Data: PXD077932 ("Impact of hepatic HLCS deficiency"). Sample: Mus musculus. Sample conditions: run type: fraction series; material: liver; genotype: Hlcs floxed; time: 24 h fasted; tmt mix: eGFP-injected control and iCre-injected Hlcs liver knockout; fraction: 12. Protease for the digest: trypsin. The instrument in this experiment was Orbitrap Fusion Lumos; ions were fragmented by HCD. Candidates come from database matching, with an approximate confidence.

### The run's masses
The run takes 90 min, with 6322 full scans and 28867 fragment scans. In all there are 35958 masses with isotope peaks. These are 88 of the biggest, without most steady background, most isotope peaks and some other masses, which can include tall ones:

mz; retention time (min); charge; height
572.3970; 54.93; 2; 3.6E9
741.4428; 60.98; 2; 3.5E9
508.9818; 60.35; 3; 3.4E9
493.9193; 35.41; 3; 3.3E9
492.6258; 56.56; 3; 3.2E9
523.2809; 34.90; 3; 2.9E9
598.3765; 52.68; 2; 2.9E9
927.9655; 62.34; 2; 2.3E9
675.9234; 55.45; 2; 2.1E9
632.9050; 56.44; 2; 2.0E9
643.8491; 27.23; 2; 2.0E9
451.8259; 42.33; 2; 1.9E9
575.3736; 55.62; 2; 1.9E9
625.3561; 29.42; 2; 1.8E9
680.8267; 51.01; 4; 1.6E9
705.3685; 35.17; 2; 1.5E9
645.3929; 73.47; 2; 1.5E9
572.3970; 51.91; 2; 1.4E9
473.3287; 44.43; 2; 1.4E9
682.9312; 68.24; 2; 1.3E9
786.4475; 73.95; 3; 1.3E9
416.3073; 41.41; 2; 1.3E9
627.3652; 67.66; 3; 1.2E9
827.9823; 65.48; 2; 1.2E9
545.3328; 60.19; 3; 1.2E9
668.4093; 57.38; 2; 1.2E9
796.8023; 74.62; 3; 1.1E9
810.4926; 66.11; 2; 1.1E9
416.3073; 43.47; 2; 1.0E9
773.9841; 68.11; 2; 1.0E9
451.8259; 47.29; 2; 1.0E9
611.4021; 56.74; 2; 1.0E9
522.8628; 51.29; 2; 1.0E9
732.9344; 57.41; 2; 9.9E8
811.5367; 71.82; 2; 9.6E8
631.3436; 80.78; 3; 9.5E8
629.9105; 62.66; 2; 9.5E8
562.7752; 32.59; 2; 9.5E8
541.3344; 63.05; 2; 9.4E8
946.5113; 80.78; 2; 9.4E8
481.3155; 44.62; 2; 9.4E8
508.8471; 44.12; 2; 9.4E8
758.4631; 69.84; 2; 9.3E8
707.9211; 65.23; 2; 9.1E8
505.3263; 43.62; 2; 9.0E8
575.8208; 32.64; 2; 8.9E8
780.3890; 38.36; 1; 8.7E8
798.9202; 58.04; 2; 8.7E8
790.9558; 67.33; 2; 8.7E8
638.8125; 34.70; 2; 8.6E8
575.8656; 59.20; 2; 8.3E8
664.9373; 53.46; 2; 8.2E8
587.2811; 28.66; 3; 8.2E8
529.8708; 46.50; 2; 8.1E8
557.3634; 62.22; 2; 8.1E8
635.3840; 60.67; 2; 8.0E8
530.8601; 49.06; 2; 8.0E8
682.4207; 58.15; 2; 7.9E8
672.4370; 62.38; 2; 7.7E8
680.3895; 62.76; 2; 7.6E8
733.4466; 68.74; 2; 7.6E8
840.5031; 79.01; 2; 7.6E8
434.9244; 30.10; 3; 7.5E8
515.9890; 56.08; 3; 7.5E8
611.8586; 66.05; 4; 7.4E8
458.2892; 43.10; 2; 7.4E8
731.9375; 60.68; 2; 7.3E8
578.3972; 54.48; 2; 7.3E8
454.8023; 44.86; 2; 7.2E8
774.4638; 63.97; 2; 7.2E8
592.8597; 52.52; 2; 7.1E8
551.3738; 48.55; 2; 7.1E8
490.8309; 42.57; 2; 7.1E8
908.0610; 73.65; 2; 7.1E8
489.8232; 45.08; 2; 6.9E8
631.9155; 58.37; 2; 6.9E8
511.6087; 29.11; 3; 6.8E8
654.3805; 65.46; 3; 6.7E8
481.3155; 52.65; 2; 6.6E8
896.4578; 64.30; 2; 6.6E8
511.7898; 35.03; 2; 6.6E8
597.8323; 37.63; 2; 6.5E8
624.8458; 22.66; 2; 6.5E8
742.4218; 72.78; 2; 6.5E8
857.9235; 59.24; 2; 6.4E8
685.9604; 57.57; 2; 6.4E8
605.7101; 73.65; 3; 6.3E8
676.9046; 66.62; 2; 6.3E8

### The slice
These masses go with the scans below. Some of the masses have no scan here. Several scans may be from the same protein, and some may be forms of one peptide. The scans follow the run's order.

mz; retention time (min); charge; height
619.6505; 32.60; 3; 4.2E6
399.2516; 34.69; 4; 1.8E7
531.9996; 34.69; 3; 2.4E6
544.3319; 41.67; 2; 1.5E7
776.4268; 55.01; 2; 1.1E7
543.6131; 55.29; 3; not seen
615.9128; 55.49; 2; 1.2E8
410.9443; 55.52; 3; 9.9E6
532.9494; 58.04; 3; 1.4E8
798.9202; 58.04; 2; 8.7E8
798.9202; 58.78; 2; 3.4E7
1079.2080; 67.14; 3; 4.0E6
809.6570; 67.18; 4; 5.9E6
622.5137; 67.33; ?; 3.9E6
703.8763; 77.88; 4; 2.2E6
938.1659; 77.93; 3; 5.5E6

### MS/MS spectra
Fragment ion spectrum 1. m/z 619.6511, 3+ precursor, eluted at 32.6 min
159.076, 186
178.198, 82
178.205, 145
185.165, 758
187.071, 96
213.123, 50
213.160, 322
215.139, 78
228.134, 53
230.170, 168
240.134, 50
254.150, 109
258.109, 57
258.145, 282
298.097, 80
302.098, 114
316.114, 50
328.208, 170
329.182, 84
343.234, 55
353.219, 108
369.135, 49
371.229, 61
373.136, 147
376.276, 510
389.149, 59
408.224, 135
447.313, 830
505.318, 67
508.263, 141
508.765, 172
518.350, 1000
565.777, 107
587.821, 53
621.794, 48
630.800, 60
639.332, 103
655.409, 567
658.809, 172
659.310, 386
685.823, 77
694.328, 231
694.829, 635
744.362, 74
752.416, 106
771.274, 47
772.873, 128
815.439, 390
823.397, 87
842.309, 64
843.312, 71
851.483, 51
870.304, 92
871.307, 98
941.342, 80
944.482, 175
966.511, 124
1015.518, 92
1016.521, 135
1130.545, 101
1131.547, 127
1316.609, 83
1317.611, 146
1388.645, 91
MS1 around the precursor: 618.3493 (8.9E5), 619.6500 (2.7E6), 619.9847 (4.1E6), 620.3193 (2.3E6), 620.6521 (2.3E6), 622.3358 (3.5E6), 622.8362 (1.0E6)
Proposed peptides:
* VLTGVAGEDAEC(cam)HAAK(tmt), probability 0.99
Source protein: Importin-7 (Ipo7, Q9EPL8)
Assigned peaks: int(TG) (159.076) | a2 (185.165) | int(GE) (187.071) | b2 (213.160) | int(LT) (215.139) | int(GVA) (228.134) | intact tag (230.170) | int(TGV-H2O) (240.134) | int(AGE) (258.109) | int(TGV) (258.145) | int(C(cam)H) (298.097) | int(GED) (302.098) | int(EDA) (316.114) | y4 2+ (328.208) | int(TGVA) (329.182) | a4 (343.234) | b4-H2O (353.219) | int(C(cam)HA) (369.135) | b4 (371.229) | int(AGED) (373.136) | y1 (376.276) | y5 2+ (408.224) | y2 (447.313) | y7 2+ (508.263) | y7 2+ M+1 (508.765) | y3 (518.350) | y8 2+ (565.777) | y4 (655.409) | y10 2+ (658.809) | y11 2+ (694.328) | y5 (815.439) | y6 (944.482) | y7 (1015.518) | y8 (1130.545) | y8 M+1 (1131.547) | y10 (1316.609)

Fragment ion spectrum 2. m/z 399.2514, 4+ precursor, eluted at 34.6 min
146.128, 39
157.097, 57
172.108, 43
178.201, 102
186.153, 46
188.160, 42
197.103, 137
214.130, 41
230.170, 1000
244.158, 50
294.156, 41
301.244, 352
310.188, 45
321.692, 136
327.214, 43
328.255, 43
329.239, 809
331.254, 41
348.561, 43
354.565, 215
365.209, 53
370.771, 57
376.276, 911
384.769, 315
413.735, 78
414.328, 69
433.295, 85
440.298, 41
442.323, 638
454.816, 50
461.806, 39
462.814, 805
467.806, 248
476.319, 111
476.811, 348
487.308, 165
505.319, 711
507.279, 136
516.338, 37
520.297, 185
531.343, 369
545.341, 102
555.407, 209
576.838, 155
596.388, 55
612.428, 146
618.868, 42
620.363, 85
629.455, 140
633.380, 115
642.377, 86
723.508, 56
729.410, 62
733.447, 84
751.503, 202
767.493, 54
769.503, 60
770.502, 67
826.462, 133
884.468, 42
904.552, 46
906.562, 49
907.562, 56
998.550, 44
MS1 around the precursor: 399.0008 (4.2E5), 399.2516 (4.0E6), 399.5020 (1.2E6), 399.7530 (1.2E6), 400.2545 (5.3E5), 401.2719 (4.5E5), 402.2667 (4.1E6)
Proposed peptides:
* (tmt)-VLLGRPSHEK(tmt), probability 0.99
Source protein: Iodotyrosine deiodinase 1 (Iyd, Q9DCX8)
Assigned peaks: int(GR) (214.130) | intact tag (230.170) | y2-H2O 2+ (244.158) | a1 (301.244) | y3 2+ (321.692) | int(LGR) (327.214) | b1 (329.239) | y4 2+ (365.209) | y1 (376.276) | b5 2+ (384.769) | y5 2+ (413.735) | a2 (414.328) | b6 2+ (433.295) | int(LLGR) (440.298) | b2 (442.323) | b7-H2O 2+ (467.806) | b7 2+ (476.811) | y2-H2O (487.308) | y2 (505.319) | y7 2+ (520.297) | b8 2+ (545.341) | b3 (555.407) | y8 2+ (576.838) | b4 (612.428) | y9 2+ (633.380) | y3 (642.377) | y4 (729.410) | b5-NH3 (751.503) | y5 (826.462)

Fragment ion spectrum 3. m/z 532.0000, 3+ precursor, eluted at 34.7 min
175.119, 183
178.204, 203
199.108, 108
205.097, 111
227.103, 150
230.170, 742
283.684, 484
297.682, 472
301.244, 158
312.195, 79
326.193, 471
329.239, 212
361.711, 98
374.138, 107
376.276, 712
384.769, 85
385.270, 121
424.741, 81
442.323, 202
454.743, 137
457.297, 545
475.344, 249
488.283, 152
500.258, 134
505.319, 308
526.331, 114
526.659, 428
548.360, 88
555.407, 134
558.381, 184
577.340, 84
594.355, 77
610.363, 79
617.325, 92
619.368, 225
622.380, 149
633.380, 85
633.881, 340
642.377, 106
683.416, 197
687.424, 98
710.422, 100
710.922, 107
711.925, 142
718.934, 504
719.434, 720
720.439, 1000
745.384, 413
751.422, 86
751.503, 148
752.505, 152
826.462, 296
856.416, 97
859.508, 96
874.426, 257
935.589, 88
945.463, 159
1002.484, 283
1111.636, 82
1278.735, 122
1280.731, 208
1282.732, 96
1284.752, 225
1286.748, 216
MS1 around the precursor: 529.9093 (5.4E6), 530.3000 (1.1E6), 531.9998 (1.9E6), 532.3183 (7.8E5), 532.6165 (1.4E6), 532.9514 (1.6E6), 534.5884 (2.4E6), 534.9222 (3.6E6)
Same neutral mass as scan 2, in a different charge state and at about the same time. The peaks in common include that scan's b2, b3, b5 2+, y1, y2, y3, y5 and y9 2+.
Proposed peptides:
* (tmt)-VLLGRPSHEK(tmt), probability 0.99
Source protein: Iodotyrosine deiodinase 1 (Iyd, Q9DCX8)
Assigned peaks: intact tag (230.170) | a1 (301.244) | b1 (329.239) | y1 (376.276) | b5 2+ (384.769) | b2 (442.323) | y2 (505.319) | b3 (555.407) | y9 2+ (633.380) | y3 (642.377) | b5-NH3 (751.503) | y5 (826.462) | b7-NH3 (935.589)

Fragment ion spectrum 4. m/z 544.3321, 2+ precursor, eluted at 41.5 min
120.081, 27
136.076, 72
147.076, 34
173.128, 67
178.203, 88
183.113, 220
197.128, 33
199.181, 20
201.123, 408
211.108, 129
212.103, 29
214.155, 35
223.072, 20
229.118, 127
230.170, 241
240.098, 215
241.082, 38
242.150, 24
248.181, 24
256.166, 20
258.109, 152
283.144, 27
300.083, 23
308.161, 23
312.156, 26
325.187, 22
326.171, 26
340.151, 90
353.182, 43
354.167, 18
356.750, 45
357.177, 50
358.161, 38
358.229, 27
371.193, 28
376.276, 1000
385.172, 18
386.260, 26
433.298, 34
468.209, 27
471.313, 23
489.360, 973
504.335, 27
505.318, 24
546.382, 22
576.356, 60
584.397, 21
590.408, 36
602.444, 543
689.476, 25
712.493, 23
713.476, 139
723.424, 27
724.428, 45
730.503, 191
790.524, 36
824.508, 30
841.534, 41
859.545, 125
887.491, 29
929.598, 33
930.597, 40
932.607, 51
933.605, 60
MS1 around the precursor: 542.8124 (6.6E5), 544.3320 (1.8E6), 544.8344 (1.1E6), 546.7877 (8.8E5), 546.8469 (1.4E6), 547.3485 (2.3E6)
Proposed peptides:
* EVEQLIK(tmt), probability 0.99
Source protein: Proteasome subunit alpha type-4 (Psma4, Q9R1P0)
Assigned peaks: a2 (201.123) | b2-H2O (211.108) | int(QL-CO) (214.155) | b2 (229.118) | intact tag (230.170) | int(EQ-H2O) (240.098) | int(QL) (242.150) | int(EQ) (258.109) | b3-H2O (340.151) | int(EQL-H2O) (353.182) | int(VEQ) (357.177) | b3 (358.161) | int(EQL) (371.193) | y1 (376.276) | b4-H2O (468.209) | y2 (489.360) | y3 (602.444) | y4-H2O (712.493) | y4-NH3 (713.476) | y4 (730.503) | y5-H2O (841.534) | y5 (859.545)

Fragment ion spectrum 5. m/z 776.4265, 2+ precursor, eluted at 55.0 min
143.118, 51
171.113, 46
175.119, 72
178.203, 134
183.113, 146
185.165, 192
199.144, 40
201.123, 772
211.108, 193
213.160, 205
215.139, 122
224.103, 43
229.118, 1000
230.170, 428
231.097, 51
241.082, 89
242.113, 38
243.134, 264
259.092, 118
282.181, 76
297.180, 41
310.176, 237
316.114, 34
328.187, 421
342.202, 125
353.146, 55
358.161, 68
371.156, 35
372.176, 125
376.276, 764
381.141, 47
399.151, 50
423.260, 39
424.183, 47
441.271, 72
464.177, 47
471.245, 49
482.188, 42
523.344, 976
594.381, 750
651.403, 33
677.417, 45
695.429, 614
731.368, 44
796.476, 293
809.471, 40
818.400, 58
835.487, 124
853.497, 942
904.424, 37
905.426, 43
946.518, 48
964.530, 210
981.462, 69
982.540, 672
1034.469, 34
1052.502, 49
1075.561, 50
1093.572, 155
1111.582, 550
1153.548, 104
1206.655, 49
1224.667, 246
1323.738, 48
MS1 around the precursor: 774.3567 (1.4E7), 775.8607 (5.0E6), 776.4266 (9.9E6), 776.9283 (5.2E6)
Proposed peptides:
* EVVLEEGTTAFK(tmt), probability 0.99
Source protein: Platelet glycoprotein 4 (Cd36, Q08857)
Assigned peaks: int(VL-CO) (185.165) | int(VV) (199.144) | a2 (201.123) | b2-H2O (211.108) | int(VL) (213.160) | int(LE-CO) (215.139) | b2 (229.118) | intact tag (230.170) | int(EE-CO) (231.097) | int(EE-H2O) (241.082) | int(LE) (243.134) | int(EE) (259.092) | b3-H2O (310.176) | int(EEG) (316.114) | b3 (328.187) | int(VLE) (342.202) | int(LEE) (372.176) | y1 (376.276) | b4-H2O (423.260) | b4 (441.271) | int(VLEE) (471.245) | y2 (523.344) | y3 (594.381) | y4-H2O (677.417) | y4 (695.429) | y5 (796.476) | y6-H2O (835.487) | y6 (853.497) | y7-H2O (964.530) | y7 (982.540) | y8-H2O (1093.572) | y8 (1111.582) | y9-H2O (1206.655) | y9 (1224.667) | y10 (1323.738)

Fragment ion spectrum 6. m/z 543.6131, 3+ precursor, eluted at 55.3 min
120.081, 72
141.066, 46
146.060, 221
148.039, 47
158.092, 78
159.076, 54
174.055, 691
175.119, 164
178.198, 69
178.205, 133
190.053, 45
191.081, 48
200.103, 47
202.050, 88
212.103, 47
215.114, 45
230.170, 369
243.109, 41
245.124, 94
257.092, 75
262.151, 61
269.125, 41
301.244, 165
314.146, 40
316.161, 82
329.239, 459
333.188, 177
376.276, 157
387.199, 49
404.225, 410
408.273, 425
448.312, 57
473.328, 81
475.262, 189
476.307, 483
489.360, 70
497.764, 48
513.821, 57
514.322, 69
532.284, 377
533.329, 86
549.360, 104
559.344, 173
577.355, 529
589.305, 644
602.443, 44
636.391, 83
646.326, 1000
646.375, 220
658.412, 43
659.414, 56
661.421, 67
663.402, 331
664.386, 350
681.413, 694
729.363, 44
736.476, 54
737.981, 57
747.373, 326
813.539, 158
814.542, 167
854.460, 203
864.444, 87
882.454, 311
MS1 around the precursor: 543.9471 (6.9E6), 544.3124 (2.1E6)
Proposed peptides:
* (tmt)-VFTSW(diox)TGGGAAASR, probability 0.90
Source protein: Protease 1 (P15636, Achromobacter lyticus), a common contaminant
Assigned peaks: imm(F) (120.081) | int(TG-H2O) (141.066) | y1-NH3 (158.092) | int(TG) (159.076) | y1 (175.119) | int(GAA) (200.103) | intact tag (230.170) | int(GGGA) (243.109) | y2-NH3 (245.124) | y2 (262.151) | a1 (301.244) | y3-NH3 (316.161) | b1 (329.239) | y3 (333.188) | y4-NH3 (387.199) | y4 (404.225) | a2 (448.312) | y5 (475.262) | b2 (476.307) | y6 (532.284) | a3 (549.360) | b3-H2O (559.344) | b3 (577.355) | y7 (589.305) | a4 (636.391) | y8 (646.326) | b4-H2O (646.375) | b4 (664.386) | y9-H2O (729.363) | y9 (747.373) | a5 (854.460) | b5-H2O (864.444) | b5 (882.454)

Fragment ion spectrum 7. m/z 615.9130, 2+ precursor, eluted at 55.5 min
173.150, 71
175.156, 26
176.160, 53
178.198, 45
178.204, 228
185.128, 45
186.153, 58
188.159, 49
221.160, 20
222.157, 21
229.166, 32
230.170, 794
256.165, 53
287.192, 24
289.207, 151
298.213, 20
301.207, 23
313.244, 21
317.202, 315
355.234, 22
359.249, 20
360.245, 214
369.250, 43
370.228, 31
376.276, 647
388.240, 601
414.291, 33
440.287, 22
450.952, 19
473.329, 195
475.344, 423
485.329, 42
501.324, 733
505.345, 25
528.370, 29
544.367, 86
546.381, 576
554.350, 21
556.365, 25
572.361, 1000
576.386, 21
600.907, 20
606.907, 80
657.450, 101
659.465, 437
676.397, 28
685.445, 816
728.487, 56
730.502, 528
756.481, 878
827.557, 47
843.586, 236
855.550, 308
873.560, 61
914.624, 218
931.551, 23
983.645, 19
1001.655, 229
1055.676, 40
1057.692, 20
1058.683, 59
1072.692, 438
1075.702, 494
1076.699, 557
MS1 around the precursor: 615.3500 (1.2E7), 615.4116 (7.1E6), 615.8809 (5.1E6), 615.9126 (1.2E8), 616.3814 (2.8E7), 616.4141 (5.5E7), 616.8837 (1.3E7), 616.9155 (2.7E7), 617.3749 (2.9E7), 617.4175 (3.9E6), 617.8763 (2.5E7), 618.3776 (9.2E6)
Proposed peptides:
* (tmt)-SALALAVK(tmt), probability 0.99
Source protein: Proteasome subunit alpha type-4 (Psma4, Q9R1P0)
Assigned peaks: int(AL) (185.128) | intact tag (230.170) | int(ALA) (256.165) | a1 (289.207) | int(LAL) (298.213) | b1 (317.202) | int(ALAV) (355.234) | y1-NH3 (359.249) | a2 (360.245) | int(ALAL) (369.250) | b2-H2O (370.228) | y1 (376.276) | b2 (388.240) | a3 (473.329) | y2 (475.344) | b3 (501.324) | y3-H2O (528.370) | a4 (544.367) | y3 (546.381) | b4-H2O (554.350) | b4 (572.361) | prec-H2O 2+ (606.907) | a5 (657.450) | y4 (659.465) | b5 (685.445) | a6 (728.487) | y5 (730.502) | b6 (756.481) | a7 (827.557) | y6 (843.586) | b7 (855.550) | y7 (914.624)

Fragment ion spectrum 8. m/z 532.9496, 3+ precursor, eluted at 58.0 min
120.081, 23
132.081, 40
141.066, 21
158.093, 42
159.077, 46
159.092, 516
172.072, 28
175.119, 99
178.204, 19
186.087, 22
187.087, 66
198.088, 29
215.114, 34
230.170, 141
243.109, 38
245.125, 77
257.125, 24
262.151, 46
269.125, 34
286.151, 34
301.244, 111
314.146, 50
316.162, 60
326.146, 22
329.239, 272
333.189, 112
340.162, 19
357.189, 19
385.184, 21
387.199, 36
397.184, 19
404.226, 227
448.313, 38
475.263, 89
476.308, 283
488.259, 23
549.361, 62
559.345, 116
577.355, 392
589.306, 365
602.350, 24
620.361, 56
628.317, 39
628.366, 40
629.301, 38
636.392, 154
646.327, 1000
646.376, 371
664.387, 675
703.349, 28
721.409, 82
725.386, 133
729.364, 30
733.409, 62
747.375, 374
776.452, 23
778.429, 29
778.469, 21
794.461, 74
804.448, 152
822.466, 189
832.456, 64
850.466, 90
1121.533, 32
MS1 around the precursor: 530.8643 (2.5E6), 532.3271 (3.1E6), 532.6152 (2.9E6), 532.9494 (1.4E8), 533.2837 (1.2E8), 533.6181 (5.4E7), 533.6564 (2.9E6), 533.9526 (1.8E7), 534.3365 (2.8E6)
Relative to scan 6, this peptide measures about 31.99 Da lighter. Recurring here: scan 6's y1, y2, y3, y4, y5, y7, y8 and y9. Moved by the same mass: scan 6's b5 to 850.466.
Proposed peptides:
* (tmt)-VFTSWTGGGAAASR, probability 0.99
Source protein: Protease 1 (P15636, Achromobacter lyticus), a common contaminant
Assigned peaks: imm(F) (120.081) | int(TG-H2O) (141.066) | y1-NH3 (158.093) | int(TG) (159.077) | imm(W) (159.092) | int(GGG) (172.072) | y1 (175.119) | int(GGA) (186.087) | intact tag (230.170) | int(GGGA) (243.109) | y2-NH3 (245.125) | int(GGAA) (257.125) | y2 (262.151) | y7-H2O 2+ (286.151) | a1 (301.244) | y3-NH3 (316.162) | b1 (329.239) | y3 (333.189) | y4-NH3 (387.199) | y4 (404.226) | a2 (448.313) | y5 (475.263) | b2 (476.308) | a3 (549.361) | b3-H2O (559.345) | b3 (577.355) | y7 (589.306) | y8-H2O (628.317) | y8-NH3 (629.301) | a4 (636.392) | y8 (646.327) | b4-H2O (646.376) | b4 (664.387) | y9-H2O (729.364) | y9 (747.375) | b5-H2O (832.456) | b5 (850.466) | y12 (1121.533)

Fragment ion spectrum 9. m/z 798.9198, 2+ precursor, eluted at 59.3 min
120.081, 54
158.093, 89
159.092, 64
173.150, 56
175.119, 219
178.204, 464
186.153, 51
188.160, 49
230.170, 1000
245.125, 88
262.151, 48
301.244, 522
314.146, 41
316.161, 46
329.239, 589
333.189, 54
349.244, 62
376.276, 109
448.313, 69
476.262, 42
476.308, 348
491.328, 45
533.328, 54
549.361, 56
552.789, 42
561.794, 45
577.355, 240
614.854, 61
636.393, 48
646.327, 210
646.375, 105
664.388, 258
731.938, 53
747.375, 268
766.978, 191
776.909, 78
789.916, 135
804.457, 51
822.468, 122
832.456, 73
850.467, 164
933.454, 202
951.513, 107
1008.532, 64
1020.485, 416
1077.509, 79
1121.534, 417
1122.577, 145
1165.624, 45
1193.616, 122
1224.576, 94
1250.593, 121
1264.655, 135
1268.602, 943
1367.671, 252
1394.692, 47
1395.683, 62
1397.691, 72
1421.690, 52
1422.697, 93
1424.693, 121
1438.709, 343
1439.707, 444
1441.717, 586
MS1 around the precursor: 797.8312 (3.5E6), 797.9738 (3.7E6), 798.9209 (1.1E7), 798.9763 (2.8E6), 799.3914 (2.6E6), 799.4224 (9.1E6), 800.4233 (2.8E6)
Same neutral mass as scan 8, in a different charge state. Shared peaks include that scan's b4, b5, y1, y2, y3, y8, y9 and y12.
Proposed peptides:
* (tmt)-VFTSWTGGGAAASR, probability 0.99
Source protein: Protease 1 (P15636, Achromobacter lyticus), a common contaminant
Assigned peaks: imm(F) (120.081) | y1-NH3 (158.093) | imm(W) (159.092) | y1 (175.119) | intact tag (230.170) | y2-NH3 (245.125) | y2 (262.151) | a1 (301.244) | y3-NH3 (316.161) | b1 (329.239) | y3 (333.189) | a2 (448.313) | b2 (476.308) | a3 (549.361) | b3 (577.355) | a4 (636.393) | y8 (646.327) | b4-H2O (646.375) | b4 (664.388) | y9 (747.375) | prec-H2O 2+ (789.916) | a5 (822.468) | b5-H2O (832.456) | b5 (850.467) | y10 (933.454) | b6 (951.513) | b7 (1008.532) | y11 (1020.485) | y12 (1121.534) | b9 (1122.577) | a10 (1165.624) | b10 (1193.616) | y13-H2O (1250.593) | b11 (1264.655) | y13 (1268.602)

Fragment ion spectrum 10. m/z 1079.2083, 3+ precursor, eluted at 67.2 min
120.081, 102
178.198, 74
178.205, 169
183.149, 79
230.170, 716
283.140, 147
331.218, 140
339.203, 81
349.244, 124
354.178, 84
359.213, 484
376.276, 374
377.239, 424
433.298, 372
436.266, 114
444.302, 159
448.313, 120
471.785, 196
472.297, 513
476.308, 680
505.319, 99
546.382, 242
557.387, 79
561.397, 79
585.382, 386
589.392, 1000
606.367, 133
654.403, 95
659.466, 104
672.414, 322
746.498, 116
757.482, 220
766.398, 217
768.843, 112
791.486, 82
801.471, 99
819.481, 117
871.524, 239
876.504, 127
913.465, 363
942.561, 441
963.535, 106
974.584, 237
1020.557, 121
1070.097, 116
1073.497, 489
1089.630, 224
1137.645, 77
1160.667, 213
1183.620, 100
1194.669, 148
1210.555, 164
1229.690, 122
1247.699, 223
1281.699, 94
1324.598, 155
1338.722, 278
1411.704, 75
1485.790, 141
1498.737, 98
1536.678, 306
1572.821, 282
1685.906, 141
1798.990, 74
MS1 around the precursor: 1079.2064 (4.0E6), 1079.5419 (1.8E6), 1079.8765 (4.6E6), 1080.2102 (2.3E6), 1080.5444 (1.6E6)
Proposed peptides:
* (tmt)-FVLPANAFASPLQNPDNHC(cam)FC(cam)TEK(tmt), probability 0.99
Source protein: Platelet glycoprotein 4 (Cd36, Q08857)
Assigned peaks: imm(F) (120.081) | intact tag (230.170) | int(PAN) (283.140) | int(PLQ) (339.203) | a1 (349.244) | int(PANA) (354.178) | y1 (376.276) | b1 (377.239) | a2 (448.313) | b2 (476.308) | y2 (505.319) | a3 (561.397) | b3 (589.392) | y3 (606.367) | b5 (757.482) | y4 (766.398) | y10 2+ (768.843) | b6 (871.524) | y5 (913.465) | b7 (942.561) | y6 (1073.497) | b8 (1089.630) | b9 (1160.667) | y7 (1210.555) | b10-H2O (1229.690) | b10 (1247.699) | y8 (1324.598) | y10 (1536.678)
Probable co-eluting peptide: (tmt)-EIISFGSGYGGNSLLGK(tmt) (2+), giving y2 (433.298) | b2 (472.297) | y3 (546.382) | b3 (585.382) | y4 (659.466) | b4 (672.414) | y5 (746.498) | b5 (819.481) | b6 (876.504) | b7 (963.535) | y8 (974.584) | b8 (1020.557) | y9 (1137.645) | b9 (1183.620) | y10 (1194.669) | y11 (1281.699) | y12 (1338.722) | b12 (1411.704) | y13 (1485.790) | b13 (1498.737) | y14 (1572.821) | y15 (1685.906) | y16 (1798.990)

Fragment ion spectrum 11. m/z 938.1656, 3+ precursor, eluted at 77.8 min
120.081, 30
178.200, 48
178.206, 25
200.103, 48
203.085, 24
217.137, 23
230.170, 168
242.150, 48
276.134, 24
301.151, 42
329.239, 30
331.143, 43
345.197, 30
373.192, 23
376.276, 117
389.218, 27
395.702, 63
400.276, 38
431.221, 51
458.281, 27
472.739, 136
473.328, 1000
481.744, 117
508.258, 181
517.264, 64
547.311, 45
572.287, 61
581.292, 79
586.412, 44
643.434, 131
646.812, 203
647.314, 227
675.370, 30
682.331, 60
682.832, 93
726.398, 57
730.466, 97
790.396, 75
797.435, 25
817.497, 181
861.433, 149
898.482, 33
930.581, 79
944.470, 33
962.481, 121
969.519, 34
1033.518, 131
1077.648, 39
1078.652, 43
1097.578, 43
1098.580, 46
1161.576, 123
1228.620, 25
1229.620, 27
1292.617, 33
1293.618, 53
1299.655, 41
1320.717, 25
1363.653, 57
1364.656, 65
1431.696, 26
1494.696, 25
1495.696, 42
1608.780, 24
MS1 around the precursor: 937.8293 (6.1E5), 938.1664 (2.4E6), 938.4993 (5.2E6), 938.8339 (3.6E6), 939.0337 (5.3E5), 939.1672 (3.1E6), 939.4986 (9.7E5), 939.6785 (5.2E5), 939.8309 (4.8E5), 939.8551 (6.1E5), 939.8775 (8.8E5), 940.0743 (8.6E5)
Proposed peptides:
* (tmt)-VAM(ox)QDATAQMAMLQFISSGLPK(tmt), probability 0.99
Source protein: Aconitate hydratase, mitochondrial (Aco2, Q99KI0)
Assigned peaks: imm(F) (120.081) | int(AQ) (200.103) | int(MA) (203.085) | intact tag (230.170) | int(LQ) (242.150) | int(QF) (276.134) | int(TAQ) (301.151) | b1 (329.239) | int(AQM) (331.143) | int(MLQ) (373.192) | y1 (376.276) | int(LQF) (389.218) | b2 (400.276) | y2 (473.328) | b3 (547.311) | y3 (586.412) | y4 (643.434) | b4 (675.370) | b5-CH4SO (726.398) | y5 (730.466) | b5 (790.396) | b6-CH4SO (797.435) | y6 (817.497) | b6 (861.433) | b7-CH4SO (898.482) | y7 (930.581) | b7-H2O (944.470) | b7 (962.481) | b8-CH4SO (969.519) | b8 (1033.518) | y8 (1077.648) | y8 M+1 (1078.652) | b9-CH4SO (1097.578) | b9-CH4SO M+1 (1098.580) | b9 (1161.576) | b10-CH4SO (1228.620) | b10-CH4SO M+1 (1229.620) | b10 (1292.617) | b10 M+1 (1293.618) | b11-CH4SO (1299.655) | b11 (1363.653) | b11 M+1 (1364.656) | b12 (1494.696) | b12 M+1 (1495.696)

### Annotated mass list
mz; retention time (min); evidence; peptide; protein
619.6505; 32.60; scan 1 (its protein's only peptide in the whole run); VLTGVAGEDAEC(cam)HAAK(tmt); Ipo7 (rests on one peptide)
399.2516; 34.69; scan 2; (tmt)-VLLGRPSHEK(tmt); Iyd
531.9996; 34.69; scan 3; (tmt)-VLLGRPSHEK(tmt); Iyd
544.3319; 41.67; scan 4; EVEQLIK(tmt); Psma4
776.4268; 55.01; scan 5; EVVLEEGTTAFK(tmt); Cd36
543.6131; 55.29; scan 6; (tmt)-VFTSW(diox)TGGGAAASR; Protease 1 (P15636) of Achromobacter lyticus, a contaminant
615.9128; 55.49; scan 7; (tmt)-SALALAVK(tmt); Psma4
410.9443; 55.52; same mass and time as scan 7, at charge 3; (tmt)-SALALAVK(tmt); Psma4
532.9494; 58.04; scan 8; (tmt)-VFTSWTGGGAAASR; Protease 1 (P15636) of Achromobacter lyticus, a contaminant
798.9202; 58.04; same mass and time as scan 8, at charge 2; (tmt)-VFTSWTGGGAAASR; Protease 1 (P15636) of Achromobacter lyticus, a contaminant
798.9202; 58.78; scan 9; (tmt)-VFTSWTGGGAAASR; Protease 1 (P15636) of Achromobacter lyticus, a contaminant
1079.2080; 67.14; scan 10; (tmt)-FVLPANAFASPLQNPDNHC(cam)FC(cam)TEK(tmt); Cd36
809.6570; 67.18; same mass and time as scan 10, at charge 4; (tmt)-FVLPANAFASPLQNPDNHC(cam)FC(cam)TEK(tmt); Cd36
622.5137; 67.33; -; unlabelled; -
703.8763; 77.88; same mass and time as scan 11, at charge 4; (tmt)-VAM(ox)QDATAQMAMLQFISSGLPK(tmt); Aco2
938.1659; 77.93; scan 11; (tmt)-VAM(ox)QDATAQMAMLQFISSGLPK(tmt); Aco2

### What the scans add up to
- Scans 4 and 7: 2 peptides of Proteasome subunit alpha type-4 (Psma4, Q9R1P0). These scans cover residues 188-195 and 232-238 of its 261 residues.
- Scans 5 and 10: 2 peptides of Platelet glycoprotein 4 (Cd36, Q08857). These scans cover residues 41-52 and 293-316 of its 472 residues.